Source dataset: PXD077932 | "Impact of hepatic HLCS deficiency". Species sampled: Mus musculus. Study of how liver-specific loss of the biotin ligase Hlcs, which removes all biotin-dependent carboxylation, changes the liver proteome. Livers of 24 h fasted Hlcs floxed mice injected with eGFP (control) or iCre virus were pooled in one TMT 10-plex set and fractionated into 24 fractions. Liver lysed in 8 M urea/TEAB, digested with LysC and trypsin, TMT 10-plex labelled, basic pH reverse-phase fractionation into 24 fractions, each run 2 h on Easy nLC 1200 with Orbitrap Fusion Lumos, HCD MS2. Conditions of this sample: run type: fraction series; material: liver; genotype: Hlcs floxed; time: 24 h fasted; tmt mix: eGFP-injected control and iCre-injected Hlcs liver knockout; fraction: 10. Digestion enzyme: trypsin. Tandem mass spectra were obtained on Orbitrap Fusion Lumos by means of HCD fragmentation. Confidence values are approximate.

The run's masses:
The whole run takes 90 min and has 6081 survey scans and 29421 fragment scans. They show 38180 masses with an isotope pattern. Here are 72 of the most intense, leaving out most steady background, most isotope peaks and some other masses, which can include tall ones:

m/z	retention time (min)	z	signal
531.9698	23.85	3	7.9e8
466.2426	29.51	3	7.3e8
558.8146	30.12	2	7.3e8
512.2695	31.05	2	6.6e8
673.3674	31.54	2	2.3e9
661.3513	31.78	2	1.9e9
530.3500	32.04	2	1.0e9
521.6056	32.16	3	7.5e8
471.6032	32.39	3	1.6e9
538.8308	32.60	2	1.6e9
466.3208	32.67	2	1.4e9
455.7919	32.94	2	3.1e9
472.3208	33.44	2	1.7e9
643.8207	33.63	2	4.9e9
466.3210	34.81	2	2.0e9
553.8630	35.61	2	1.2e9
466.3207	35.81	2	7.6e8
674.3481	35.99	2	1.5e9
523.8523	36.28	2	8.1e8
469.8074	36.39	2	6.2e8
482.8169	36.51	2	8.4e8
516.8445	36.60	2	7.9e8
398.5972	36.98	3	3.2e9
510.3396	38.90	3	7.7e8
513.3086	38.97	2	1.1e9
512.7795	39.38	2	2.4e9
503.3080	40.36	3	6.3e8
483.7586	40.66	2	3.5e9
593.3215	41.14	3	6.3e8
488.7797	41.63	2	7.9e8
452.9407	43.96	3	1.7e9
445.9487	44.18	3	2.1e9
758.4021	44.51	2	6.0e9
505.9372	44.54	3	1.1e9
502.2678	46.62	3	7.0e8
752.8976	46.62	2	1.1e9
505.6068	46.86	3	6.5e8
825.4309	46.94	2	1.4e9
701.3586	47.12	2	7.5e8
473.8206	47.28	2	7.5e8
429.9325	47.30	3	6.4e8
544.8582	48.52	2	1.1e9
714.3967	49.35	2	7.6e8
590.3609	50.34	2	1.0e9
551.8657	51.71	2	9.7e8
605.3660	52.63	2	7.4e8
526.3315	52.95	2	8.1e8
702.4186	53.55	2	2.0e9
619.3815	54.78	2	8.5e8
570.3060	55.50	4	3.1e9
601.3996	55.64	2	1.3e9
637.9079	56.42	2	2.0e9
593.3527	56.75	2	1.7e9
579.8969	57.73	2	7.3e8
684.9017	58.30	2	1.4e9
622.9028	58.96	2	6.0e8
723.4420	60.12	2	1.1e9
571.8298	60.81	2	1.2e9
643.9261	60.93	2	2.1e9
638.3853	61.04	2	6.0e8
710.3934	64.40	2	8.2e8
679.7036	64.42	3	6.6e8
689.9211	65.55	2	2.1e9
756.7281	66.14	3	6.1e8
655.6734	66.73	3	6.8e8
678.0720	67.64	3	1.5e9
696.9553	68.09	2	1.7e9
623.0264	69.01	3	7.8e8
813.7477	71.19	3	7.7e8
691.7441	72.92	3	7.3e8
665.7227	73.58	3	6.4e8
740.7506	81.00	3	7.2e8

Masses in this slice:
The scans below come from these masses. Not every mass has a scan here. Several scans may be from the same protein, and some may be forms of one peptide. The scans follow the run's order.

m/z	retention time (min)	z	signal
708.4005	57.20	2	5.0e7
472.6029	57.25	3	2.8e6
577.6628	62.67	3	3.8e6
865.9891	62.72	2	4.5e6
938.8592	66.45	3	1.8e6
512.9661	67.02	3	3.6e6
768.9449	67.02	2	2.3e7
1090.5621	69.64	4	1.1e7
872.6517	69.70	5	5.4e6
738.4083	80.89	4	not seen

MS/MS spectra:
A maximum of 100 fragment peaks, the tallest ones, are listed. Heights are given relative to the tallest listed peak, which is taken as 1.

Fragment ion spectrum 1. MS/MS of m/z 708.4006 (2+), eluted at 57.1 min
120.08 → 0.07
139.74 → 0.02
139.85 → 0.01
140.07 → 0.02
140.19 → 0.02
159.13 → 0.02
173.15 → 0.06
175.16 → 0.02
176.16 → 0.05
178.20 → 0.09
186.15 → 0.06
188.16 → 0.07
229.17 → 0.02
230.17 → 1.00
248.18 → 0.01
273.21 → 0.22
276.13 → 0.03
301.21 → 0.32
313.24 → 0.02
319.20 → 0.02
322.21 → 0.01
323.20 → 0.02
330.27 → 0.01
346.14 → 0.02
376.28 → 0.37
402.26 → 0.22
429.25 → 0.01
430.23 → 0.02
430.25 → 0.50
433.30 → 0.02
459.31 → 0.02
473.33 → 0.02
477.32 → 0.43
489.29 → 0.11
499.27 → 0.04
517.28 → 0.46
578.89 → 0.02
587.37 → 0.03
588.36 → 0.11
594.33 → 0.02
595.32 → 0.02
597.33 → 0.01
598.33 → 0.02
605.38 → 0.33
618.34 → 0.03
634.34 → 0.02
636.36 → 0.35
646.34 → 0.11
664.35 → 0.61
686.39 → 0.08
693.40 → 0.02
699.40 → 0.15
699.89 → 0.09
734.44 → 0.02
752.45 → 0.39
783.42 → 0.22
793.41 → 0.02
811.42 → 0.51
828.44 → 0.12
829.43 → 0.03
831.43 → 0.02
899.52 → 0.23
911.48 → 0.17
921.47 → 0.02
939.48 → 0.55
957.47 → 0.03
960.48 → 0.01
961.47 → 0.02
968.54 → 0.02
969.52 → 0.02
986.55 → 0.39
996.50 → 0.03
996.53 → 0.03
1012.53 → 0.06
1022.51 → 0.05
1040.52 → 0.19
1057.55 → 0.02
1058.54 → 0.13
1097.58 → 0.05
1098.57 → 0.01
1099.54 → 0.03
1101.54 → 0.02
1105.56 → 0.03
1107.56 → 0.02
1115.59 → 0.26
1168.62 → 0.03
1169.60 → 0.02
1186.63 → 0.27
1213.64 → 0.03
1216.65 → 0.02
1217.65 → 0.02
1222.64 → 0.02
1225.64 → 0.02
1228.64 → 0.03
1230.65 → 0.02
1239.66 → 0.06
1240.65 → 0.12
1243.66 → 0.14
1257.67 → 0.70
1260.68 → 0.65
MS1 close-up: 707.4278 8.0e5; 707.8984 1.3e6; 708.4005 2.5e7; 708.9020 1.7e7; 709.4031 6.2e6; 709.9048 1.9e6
Proposed peptide: [+229.1629]-AESFFQTK[+229.1629] (0.99)
Source protein: Acylamino-acid-releasing enzyme (Apeh, Q8R146)
Peak assignments: tag ion 230.17; b4 664.35; b6 939.48; b5 811.42; b2 430.25; b3 517.28; y2 477.32; y6 986.55; y4 752.45; y1 376.28; a4 636.36; y3 605.38; b1 301.21; y7 1115.59; y5 899.52; a5 783.42; a1 273.21; a2 402.26; b7 1040.52; a6 911.48; prec-H2O(2+) 699.40; a3 489.29; y3-NH3 588.36; b4-H2O 646.34; prec-NH3(2+) 699.89; F immonium 120.08; a7 1012.53; y7-H2O 1097.58; b7-H2O 1022.51; b3-H2O 499.27; y3-H2O 587.37; int. FQ 276.13; y6-H2O 968.54; y2-H2O 459.31; y6-NH3 969.52; b6-H2O 921.47; y4-H2O 734.44; b5-H2O 793.41; y7-NH3 1098.57

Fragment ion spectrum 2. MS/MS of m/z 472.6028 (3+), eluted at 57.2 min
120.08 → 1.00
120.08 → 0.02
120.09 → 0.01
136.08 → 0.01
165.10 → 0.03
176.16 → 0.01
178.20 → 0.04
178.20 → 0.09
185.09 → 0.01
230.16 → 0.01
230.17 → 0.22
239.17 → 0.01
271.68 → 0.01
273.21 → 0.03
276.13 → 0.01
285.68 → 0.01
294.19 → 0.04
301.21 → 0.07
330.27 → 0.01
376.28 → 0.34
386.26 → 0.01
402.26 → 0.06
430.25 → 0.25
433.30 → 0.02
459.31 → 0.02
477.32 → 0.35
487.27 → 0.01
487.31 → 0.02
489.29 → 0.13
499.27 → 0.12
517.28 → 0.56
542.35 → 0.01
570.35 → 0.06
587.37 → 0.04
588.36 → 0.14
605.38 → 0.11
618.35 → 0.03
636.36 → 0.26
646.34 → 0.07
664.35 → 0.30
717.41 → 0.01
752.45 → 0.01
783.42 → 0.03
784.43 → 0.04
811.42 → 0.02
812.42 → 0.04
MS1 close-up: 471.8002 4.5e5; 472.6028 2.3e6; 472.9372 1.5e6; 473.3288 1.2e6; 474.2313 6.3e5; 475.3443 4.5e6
Same neutral mass as scan 1, at another charge and at about the same time. Recurring here: scan 1's b2, b3, b4, b5, y1, y2, y3 and y4.
Proposed peptide: [+229.1629]-AESFFQTK[+229.1629] (0.99)
Source protein: Acylamino-acid-releasing enzyme (Apeh, Q8R146)
Peak assignments: F immonium 120.08; b3 517.28; y2 477.32; y1 376.28; b4 664.35; a4 636.36; b2 430.25; tag ion 230.17; y3-NH3 588.36; a3 489.29; b3-H2O 499.27; y3 605.38; b1 301.21; b4-H2O 646.34; a2 402.26; y3-H2O 587.37; y3-H2O(2+) 294.19; a1 273.21; a5 783.42; y2-H2O 459.31; b5 811.42; y4 752.45; int. FQ 276.13; y2(2+) 239.17; y2-H2O(2+) 230.16

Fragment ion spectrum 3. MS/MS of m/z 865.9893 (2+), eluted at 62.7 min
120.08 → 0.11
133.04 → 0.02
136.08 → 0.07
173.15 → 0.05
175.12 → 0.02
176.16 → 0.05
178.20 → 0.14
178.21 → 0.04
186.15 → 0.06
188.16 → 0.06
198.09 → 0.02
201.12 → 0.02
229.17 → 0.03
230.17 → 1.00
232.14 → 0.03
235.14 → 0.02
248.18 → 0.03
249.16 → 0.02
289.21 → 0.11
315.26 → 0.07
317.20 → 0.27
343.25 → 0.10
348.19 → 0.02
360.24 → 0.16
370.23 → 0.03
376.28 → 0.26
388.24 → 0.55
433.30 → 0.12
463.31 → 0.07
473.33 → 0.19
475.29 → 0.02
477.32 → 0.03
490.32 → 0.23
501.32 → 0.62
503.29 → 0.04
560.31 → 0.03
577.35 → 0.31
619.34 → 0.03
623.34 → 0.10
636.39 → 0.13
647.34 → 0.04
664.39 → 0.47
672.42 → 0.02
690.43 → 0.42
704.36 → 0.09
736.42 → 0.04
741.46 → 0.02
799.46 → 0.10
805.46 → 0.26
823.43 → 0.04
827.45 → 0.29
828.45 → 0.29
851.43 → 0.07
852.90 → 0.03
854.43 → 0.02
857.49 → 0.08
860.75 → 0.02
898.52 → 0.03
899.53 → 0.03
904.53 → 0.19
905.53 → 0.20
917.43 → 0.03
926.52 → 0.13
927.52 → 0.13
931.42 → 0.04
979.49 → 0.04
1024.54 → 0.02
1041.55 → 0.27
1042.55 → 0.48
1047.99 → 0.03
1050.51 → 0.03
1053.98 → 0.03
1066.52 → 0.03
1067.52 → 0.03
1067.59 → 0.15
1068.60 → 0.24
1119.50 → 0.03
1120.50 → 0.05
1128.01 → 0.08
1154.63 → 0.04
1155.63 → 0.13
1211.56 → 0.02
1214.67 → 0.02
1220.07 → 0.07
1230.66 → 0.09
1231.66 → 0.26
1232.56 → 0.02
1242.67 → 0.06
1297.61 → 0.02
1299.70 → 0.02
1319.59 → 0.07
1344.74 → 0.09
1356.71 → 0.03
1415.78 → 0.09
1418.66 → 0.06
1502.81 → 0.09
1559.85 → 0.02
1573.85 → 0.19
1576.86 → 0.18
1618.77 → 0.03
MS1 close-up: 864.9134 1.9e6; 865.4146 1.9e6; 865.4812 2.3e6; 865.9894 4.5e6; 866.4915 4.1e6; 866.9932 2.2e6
Proposed peptide: [+229.1629]-SALYYVDLSGGK[+229.1629] (0.99)
Source protein: Acylamino-acid-releasing enzyme (Apeh, Q8R146)
Peak assignments: tag ion 230.17; b3 501.32; b2 388.24; b4 664.39; y5 690.43; y4 577.35; b5 isotope 828.45; b5 827.45; b7 1041.55; b1 317.20; y6 805.46; y1 376.28; y3 490.32; y7 isotope 905.53; y7 904.53; a3 473.33; a2 360.24; y8 1067.59; b6 isotope 927.52; b6 926.52; a4 636.39; y2 433.30; a1 289.21; a5 799.46; y9 1230.66; Y immonium 136.08; b8 1154.63; b2-H2O 370.23; a6 isotope 899.53; a6 898.52; y5-H2O 672.42; int. LS 201.12; int. ALY 348.19

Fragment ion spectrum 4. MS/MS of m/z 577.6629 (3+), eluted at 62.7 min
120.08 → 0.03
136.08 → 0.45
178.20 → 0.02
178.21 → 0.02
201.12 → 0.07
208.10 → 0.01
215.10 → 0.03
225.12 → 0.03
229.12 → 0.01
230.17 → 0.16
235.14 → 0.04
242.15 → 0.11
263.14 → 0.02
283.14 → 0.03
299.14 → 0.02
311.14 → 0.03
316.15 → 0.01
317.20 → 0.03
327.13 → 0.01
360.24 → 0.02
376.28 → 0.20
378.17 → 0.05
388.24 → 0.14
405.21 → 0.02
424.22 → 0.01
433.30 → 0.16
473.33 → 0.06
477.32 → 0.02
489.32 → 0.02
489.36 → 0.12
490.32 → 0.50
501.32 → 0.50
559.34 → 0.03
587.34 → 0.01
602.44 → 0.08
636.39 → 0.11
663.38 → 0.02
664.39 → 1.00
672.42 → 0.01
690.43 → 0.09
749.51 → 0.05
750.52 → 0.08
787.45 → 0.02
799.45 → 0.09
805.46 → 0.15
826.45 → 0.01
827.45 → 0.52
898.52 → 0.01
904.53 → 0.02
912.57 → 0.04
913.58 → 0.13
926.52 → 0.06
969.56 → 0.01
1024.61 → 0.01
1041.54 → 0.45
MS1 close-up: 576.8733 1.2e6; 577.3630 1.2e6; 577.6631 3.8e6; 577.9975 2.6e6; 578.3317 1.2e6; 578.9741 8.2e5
The same neutral mass as scan 3, in a different charge state and at about the same time. Shared peaks include scan 3's b6, b7, y1, y2, y3, y5, y6 and y7.
Proposed peptide: [+229.1629]-SALYYVDLSGGK[+229.1629] (0.99)
Source protein: Acylamino-acid-releasing enzyme (Apeh, Q8R146)
Peak assignments: b4 664.39; b5 827.45; y3 490.32; b3 501.32; Y immonium 136.08; b7 1041.54; y1 376.28; y2 433.30; tag ion 230.17; y6 805.46; b2 388.24; a4 636.39; a5 799.45; y5 690.43; int. LS 201.12; a3 473.33; b6 926.52; int. YVD 378.17; int. YV-CO 235.14; b1 317.20; int. VD 215.10; y4-H2O 559.34; int. YV 263.14; a2 360.24; y7 904.53; y6-H2O 787.45; int. YY-CO 299.14; int. YY 327.13; a6 898.52; int. DLS 316.15; y5-H2O 672.42; int. DL 229.12

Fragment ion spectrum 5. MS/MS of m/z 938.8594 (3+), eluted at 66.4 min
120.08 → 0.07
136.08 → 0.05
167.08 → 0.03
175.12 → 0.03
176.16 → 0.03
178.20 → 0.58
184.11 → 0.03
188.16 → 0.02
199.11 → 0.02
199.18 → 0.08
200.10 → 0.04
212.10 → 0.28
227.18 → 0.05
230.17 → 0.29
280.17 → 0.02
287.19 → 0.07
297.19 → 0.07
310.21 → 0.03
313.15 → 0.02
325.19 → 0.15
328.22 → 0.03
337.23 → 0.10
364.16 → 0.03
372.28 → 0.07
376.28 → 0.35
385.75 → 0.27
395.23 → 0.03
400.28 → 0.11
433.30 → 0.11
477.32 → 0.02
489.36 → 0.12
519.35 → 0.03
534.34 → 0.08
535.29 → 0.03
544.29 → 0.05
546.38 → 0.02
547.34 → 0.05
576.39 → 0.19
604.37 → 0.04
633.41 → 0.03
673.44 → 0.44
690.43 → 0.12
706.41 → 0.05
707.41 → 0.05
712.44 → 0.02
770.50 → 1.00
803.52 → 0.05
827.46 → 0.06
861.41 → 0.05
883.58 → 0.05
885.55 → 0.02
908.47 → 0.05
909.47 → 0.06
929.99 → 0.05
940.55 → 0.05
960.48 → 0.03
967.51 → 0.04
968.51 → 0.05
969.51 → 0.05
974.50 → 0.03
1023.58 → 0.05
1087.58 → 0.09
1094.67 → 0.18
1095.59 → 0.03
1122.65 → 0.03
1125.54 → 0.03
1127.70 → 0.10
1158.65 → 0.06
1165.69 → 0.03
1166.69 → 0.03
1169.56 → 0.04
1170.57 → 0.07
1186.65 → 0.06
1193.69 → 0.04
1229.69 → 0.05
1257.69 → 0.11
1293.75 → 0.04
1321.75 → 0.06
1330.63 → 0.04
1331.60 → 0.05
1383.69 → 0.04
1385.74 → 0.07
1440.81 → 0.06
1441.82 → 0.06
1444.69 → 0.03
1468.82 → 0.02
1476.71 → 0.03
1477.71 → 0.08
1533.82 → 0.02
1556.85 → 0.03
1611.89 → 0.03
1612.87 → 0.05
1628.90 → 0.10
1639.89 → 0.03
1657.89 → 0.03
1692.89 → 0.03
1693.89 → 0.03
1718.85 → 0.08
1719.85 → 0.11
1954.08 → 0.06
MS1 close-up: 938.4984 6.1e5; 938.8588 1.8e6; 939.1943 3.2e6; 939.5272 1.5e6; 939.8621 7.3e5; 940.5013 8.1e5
Proposed peptide: LLTIDRDLM[+15.9949]VAQFSTPNLPPSLK[+229.1629] (0.99)
Source protein: Acylamino-acid-releasing enzyme (Apeh, Q8R146)
Peak assignments: y5 770.50; y4 673.44; y1 376.28; tag ion 230.17; int. PN 212.10; y5(2+) 385.75; y3 576.39; y8 1094.67; int. PNL 325.19; y2 489.36; b11 1257.69; y4(2+) 337.23; b9 1087.58; a2 199.18; F immonium 120.08; b12 1385.74; a10 1158.65; b7 827.46; b16(2+) 909.47; b12-CH4SO 1321.75; b10 1186.65; b9(2+) 544.29; b8 940.55; a11 1229.69; y11-H2O(2+) 706.41; y6 883.58; b9-CH4SO 1023.58; b2 227.18; b11-CH4SO 1193.69; int. AQ 200.10; b9-H2O(2+) 535.29; b10-CH4SO 1122.65; int. PN-CO 184.11; b3 328.22; b3-H2O 310.21; y13-NH3 1611.89; int. LPPS 395.23; int. TP 199.11; b6 712.44; int. TPN 313.15; b13-CH4SO 1468.82

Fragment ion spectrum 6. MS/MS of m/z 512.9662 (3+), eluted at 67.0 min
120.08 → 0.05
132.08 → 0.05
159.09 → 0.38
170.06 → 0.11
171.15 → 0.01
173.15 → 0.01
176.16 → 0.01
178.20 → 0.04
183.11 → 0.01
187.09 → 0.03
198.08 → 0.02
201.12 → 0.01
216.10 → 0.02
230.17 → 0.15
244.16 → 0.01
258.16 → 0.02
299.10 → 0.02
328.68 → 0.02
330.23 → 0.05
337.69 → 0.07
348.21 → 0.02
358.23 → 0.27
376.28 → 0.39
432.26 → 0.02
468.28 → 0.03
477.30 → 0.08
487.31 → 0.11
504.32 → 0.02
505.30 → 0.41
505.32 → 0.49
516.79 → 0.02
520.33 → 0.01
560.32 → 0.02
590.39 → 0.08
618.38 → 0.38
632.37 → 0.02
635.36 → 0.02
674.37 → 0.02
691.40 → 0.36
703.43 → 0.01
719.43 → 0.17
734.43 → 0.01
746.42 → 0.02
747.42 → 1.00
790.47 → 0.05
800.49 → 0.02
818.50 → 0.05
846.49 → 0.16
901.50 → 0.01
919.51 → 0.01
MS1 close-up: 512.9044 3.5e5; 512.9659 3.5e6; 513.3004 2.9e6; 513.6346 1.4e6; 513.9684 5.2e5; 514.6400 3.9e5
Proposed peptide: [+229.1629]-QFLEVWEK[+229.1629] (0.99)
Source protein: Acylamino-acid-releasing enzyme (Apeh, Q8R146)
Peak assignments: b4 747.42; y2 505.32; b2 505.30; y1 376.28; b3 618.38; W immonium 159.09; y3 691.40; b1 358.23; a4 719.43; b5 846.49; tag ion 230.17; y2-H2O 487.31; a2 477.30; a3 590.39; y3-NH3(2+) 337.69; y4 790.47; a5 818.50; a1 330.23; F immonium 120.08; y3-NH3 674.37; y5 919.51; y5-H2O 901.50; y2-H2O(2+) 244.16

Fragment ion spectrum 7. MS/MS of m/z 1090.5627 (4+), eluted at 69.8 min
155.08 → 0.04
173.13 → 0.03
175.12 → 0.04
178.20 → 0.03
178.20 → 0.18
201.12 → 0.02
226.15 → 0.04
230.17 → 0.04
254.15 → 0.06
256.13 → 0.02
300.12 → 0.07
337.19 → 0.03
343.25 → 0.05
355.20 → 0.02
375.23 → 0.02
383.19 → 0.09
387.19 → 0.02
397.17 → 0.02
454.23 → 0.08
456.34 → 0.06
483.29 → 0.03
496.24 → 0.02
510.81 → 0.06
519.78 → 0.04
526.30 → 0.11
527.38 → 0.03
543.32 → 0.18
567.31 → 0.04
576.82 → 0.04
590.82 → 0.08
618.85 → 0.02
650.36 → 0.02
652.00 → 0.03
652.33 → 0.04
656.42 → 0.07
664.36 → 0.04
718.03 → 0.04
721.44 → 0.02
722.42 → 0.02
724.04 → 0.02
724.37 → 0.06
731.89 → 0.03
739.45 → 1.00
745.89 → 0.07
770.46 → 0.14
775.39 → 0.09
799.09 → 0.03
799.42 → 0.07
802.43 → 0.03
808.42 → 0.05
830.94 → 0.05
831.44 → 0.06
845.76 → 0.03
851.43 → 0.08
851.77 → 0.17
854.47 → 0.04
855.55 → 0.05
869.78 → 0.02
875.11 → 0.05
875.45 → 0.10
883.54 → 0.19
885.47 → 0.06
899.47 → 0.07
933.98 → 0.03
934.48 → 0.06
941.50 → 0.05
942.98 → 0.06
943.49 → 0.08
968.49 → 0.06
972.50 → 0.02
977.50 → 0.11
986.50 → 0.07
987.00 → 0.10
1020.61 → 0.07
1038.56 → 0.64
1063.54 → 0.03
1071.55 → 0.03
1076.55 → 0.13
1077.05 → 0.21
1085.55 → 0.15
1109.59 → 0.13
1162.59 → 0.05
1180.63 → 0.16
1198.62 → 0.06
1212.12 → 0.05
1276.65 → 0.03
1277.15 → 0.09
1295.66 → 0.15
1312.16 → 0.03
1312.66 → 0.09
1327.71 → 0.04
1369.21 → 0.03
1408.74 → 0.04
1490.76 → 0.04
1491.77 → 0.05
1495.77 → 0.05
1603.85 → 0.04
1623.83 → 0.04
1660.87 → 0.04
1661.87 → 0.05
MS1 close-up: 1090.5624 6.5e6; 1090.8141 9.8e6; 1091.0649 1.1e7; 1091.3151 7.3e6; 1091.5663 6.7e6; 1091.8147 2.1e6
Proposed peptide: [+229.1629]-LLAENIHC[+57.0215]FYLGHSSPTPGVEALGASLDAAPSDPVPASLR (0.99)
Source protein: Long-chain fatty acid transport protein 5 (Slc27a5, Q4LDG0)
Peak assignments: y7 739.45; y10 1038.56; b17-NH3(2+) 1077.05; b6 883.54; y5 543.32; b21(3+) isotope 851.77; b8 1180.63; b17(2+) 1085.55; y13 1295.66; b5 770.46; y11 1109.59; b17-H2O(2+) 1076.55; b15-H2O(2+) 977.50; y5-NH3 526.30; b15(2+) isotope 987.00; b22(3+) isotope 875.45; int. SPTP 383.19; b19(3+) 775.39; b22(2+) isotope 1312.66; b8(2+) 590.82; b14(2+) isotope 943.49; int. PGVEA 454.23; b21(3+) 851.43; b10(2+) 745.89; b15(2+) 986.50; b13(2+) 899.47; b7 1020.61; b4 656.42; int. PSD 300.12; int. PGV 254.15; b17(3+) isotope 724.37; b7(2+) 510.81; b12(2+) isotope 831.44; b14-H2O(2+) isotope 934.48; b2 456.34; b14(2+) 942.98; b20(2+) 1212.12; b22(3+) 875.11; a6 855.55; b19(2+) 1162.59; b20(3+) 808.42; b10 isotope 1491.77; b1 343.25; y15 1495.77; b12 isotope 1661.87; b12(2+) 830.94; y9 941.50; int. PG 155.08; y8 854.47; y17 1623.83; y1 175.12; b9 1327.71; b10 1490.76; b12 1660.87; tag ion 230.17; b11 1603.85; y14 1408.74; b9(2+) 664.36; y10(2+) 519.78; int. PGVEAL 567.31; b22(2+) 1312.16; int. SL-CO 173.13; b14-H2O(2+) 933.98; b3 527.38; b21(2+) 1276.65; b11(2+) 802.43; b17(3+) 724.04; int. TPGV 355.20; y7-NH3 722.42; int. SL 201.12; y7-H2O 721.44; y3 375.23; int. PSDP 397.17; int. PSDPV 496.24; int. TPG 256.13; int. ASLD 387.19

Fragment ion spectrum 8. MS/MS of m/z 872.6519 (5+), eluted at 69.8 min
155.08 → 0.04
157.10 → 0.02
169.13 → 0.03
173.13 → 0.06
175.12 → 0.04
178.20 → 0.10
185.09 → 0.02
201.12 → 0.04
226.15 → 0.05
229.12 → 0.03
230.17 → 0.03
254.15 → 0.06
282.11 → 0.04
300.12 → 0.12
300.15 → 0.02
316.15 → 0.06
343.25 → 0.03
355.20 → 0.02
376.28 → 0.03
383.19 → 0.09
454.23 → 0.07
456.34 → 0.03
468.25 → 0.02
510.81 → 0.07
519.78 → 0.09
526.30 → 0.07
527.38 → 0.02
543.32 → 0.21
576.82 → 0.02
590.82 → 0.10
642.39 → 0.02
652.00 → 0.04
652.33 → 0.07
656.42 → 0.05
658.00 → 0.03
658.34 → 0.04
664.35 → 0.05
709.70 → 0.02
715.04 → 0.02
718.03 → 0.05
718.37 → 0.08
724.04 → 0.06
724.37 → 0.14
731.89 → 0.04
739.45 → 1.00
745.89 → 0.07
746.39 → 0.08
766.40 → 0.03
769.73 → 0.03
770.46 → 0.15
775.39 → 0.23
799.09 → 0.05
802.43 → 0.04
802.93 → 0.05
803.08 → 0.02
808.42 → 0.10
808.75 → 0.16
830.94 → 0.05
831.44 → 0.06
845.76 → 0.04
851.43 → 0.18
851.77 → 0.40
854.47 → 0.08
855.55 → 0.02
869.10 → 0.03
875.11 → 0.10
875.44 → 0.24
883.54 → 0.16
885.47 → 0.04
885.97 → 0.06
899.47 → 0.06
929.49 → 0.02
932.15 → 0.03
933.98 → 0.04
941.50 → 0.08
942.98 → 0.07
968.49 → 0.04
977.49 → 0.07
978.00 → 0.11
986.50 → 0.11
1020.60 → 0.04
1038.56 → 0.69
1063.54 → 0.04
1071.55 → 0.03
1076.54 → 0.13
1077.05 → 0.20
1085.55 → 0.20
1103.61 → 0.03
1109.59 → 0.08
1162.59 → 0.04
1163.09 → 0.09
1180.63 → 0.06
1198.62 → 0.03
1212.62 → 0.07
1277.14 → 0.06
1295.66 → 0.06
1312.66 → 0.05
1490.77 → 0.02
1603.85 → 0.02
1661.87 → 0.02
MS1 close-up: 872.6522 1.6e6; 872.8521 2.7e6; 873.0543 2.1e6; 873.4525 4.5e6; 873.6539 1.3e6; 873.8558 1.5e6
The same neutral mass as scan 7, at another charge and at about the same time. Shared peaks include that scan's y5, y7, y8, y9, y10, y10(2+), y11 and y13.
Proposed peptide: [+229.1629]-LLAENIHC[+57.0215]FYLGHSSPTPGVEALGASLDAAPSDPVPASLR (0.99)
Source protein: Long-chain fatty acid transport protein 5 (Slc27a5, Q4LDG0)
Peak assignments: y7 739.45; y10 1038.56; b21(3+) isotope 851.77; b22(3+) isotope 875.44; b19(3+) 775.39; y5 543.32; b17(2+) 1085.55; b17-NH3(2+) 1077.05; b21(3+) 851.43; b6 883.54; b20(3+) isotope 808.75; b5 770.46; b17(3+) isotope 724.37; b17-H2O(2+) 1076.54; int. PSD 300.12; b15(2+) 986.50; b15-NH3(2+) 978.00; b22(3+) 875.11; b20(3+) 808.42; b8(2+) 590.82; y10(2+) 519.78; b19(2+) isotope 1163.09; int. SPTP 383.19; y11 1109.59; y8 854.47; y9 941.50; b10(2+) isotope 746.39; int. PGVEA 454.23; y5-NH3 526.30; b7(2+) 510.81; b14(2+) 942.98; b15-H2O(2+) 977.49; b10(2+) 745.89; b13(2+) 899.47; int. SL-CO 173.13; b12(2+) isotope 831.44; b8 1180.63; b17(3+) 724.04; y13 1295.66; int. PGV 254.15; int. SLD 316.15; b9(2+) 664.35; b4 656.42; b12(2+) 830.94; b11(2+) isotope 802.93; int. SL 201.12; int. PSD-H2O 282.11; b11(2+) 802.43; int. PG 155.08; b7 1020.60; y1 175.12; b19(2+) 1162.59; b14-H2O(2+) 933.98; b15(3+) isotope 658.34; int. VE 229.12; tag ion 230.17; b15(3+) 658.00; b1 343.25; b2 456.34; int. VEA 300.15; int. SP 185.09; b10 1490.77; int. TPGV 355.20; a6 855.55; int. GV 157.10; b11 1603.85; y6 642.39; b3 527.38

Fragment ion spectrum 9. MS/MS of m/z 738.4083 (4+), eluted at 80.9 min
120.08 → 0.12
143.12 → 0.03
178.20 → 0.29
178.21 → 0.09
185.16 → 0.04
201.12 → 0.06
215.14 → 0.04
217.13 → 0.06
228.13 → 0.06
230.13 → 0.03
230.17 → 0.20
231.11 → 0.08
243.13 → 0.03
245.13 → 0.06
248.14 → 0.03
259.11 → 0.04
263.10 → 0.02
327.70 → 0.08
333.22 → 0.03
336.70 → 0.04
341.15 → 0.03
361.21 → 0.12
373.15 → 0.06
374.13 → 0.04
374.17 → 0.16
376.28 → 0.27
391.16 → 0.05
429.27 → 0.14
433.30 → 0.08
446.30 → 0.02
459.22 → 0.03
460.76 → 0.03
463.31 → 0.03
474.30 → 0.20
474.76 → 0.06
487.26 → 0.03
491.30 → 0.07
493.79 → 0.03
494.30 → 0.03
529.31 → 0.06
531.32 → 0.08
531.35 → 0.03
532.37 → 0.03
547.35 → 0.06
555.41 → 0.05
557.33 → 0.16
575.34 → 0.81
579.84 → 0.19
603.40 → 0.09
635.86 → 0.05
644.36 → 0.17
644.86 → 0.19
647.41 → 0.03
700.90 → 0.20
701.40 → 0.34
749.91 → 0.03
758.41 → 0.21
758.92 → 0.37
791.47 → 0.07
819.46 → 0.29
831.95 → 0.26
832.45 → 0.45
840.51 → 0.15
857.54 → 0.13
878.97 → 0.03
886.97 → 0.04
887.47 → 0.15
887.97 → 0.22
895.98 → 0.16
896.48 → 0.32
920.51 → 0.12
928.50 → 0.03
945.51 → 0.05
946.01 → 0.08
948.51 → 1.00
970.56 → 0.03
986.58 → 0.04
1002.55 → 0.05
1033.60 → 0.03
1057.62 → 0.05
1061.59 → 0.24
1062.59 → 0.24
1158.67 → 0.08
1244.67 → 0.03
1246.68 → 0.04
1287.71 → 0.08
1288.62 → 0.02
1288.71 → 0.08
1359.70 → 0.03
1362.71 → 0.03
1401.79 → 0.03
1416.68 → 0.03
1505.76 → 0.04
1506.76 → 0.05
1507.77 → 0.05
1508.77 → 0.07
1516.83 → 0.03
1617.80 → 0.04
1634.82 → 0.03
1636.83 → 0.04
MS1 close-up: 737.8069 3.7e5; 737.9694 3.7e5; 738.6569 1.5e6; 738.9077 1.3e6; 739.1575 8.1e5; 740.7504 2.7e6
Proposed peptide: [+229.1629]-MLTPFELVQFDIETAEPLRDK[+229.1629] (0.99)
Source protein: Long-chain fatty acid transport protein 5 (Slc27a5, Q4LDG0)
Peak assignments: b6 948.51; b3 575.34; y12(2+) isotope 832.45; y11(2+) isotope 758.92; y13(2+) isotope 896.48; b5 819.46; y1 376.28; y12(2+) 831.95; b7 isotope 1062.59; b7 1061.59; y13-NH3(2+) isotope 887.97; y11(2+) 758.41; b2 474.30; tag ion 230.17; y10(2+) 700.90; y8(2+) 579.84; y9(2+) isotope 644.86; y9(2+) 644.36; y13(2+) 895.98; int. PFE 374.17; b3-H2O 557.33; y13-NH3(2+) 887.47; y5-NH3 840.51; y5(2+) 429.27; y5 857.54; b1 361.21; a6 920.51; F immonium 120.08; y8 1158.67; b9 1288.71; y14(2+) isotope 946.01; y9 1287.71; a5 791.47; y2 491.30; int. PF-CO 217.13; y7(2+) 529.31; int. VQ 228.13; a3 547.35; int. PF 245.13; y14(2+) 945.51; y7 1057.62; int. QFD 391.16; y13-H2O(2+) 886.97; y6 986.58; int. LT 215.14; y6(2+) isotope 494.30; y6(2+) 493.79; a1 333.22; y11-NH3(2+) 749.91; int. EL 243.13; a7 1033.60; int. PFEL 487.26; y3 647.41; a2 446.30; int. FD 263.10

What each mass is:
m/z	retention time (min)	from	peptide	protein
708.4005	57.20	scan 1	[+229.1629]-AESFFQTK[+229.1629]	Apeh
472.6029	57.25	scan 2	[+229.1629]-AESFFQTK[+229.1629]	Apeh
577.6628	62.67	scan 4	[+229.1629]-SALYYVDLSGGK[+229.1629]	Apeh
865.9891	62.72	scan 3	[+229.1629]-SALYYVDLSGGK[+229.1629]	Apeh
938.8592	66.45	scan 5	LLTIDRDLM[+15.9949]VAQFSTPNLPPSLK[+229.1629]	Apeh
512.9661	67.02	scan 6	[+229.1629]-QFLEVWEK[+229.1629]	Apeh
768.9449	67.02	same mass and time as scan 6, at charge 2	[+229.1629]-QFLEVWEK[+229.1629]	Apeh
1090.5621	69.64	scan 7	[+229.1629]-LLAENIHC[+57.0215]FYLGHSSPTPGVEALGASLDAAPSDPVPASLR	Slc27a5
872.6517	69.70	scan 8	[+229.1629]-LLAENIHC[+57.0215]FYLGHSSPTPGVEALGASLDAAPSDPVPASLR	Slc27a5
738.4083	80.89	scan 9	[+229.1629]-MLTPFELVQFDIETAEPLRDK[+229.1629]	Slc27a5

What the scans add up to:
- Scans 1, 2, 3, 4, 5 and 6: 4 peptides of Acylamino-acid-releasing enzyme (Apeh, Q8R146). These scans cover residues 119-126, 173-180, 280-291 and 412-434 of its 732 residues.
- Scans 7, 8 and 9: 2 peptides of Long-chain fatty acid transport protein 5 (Slc27a5, Q4LDG0). These scans cover residues 241-280 and 459-479 of its 689 residues.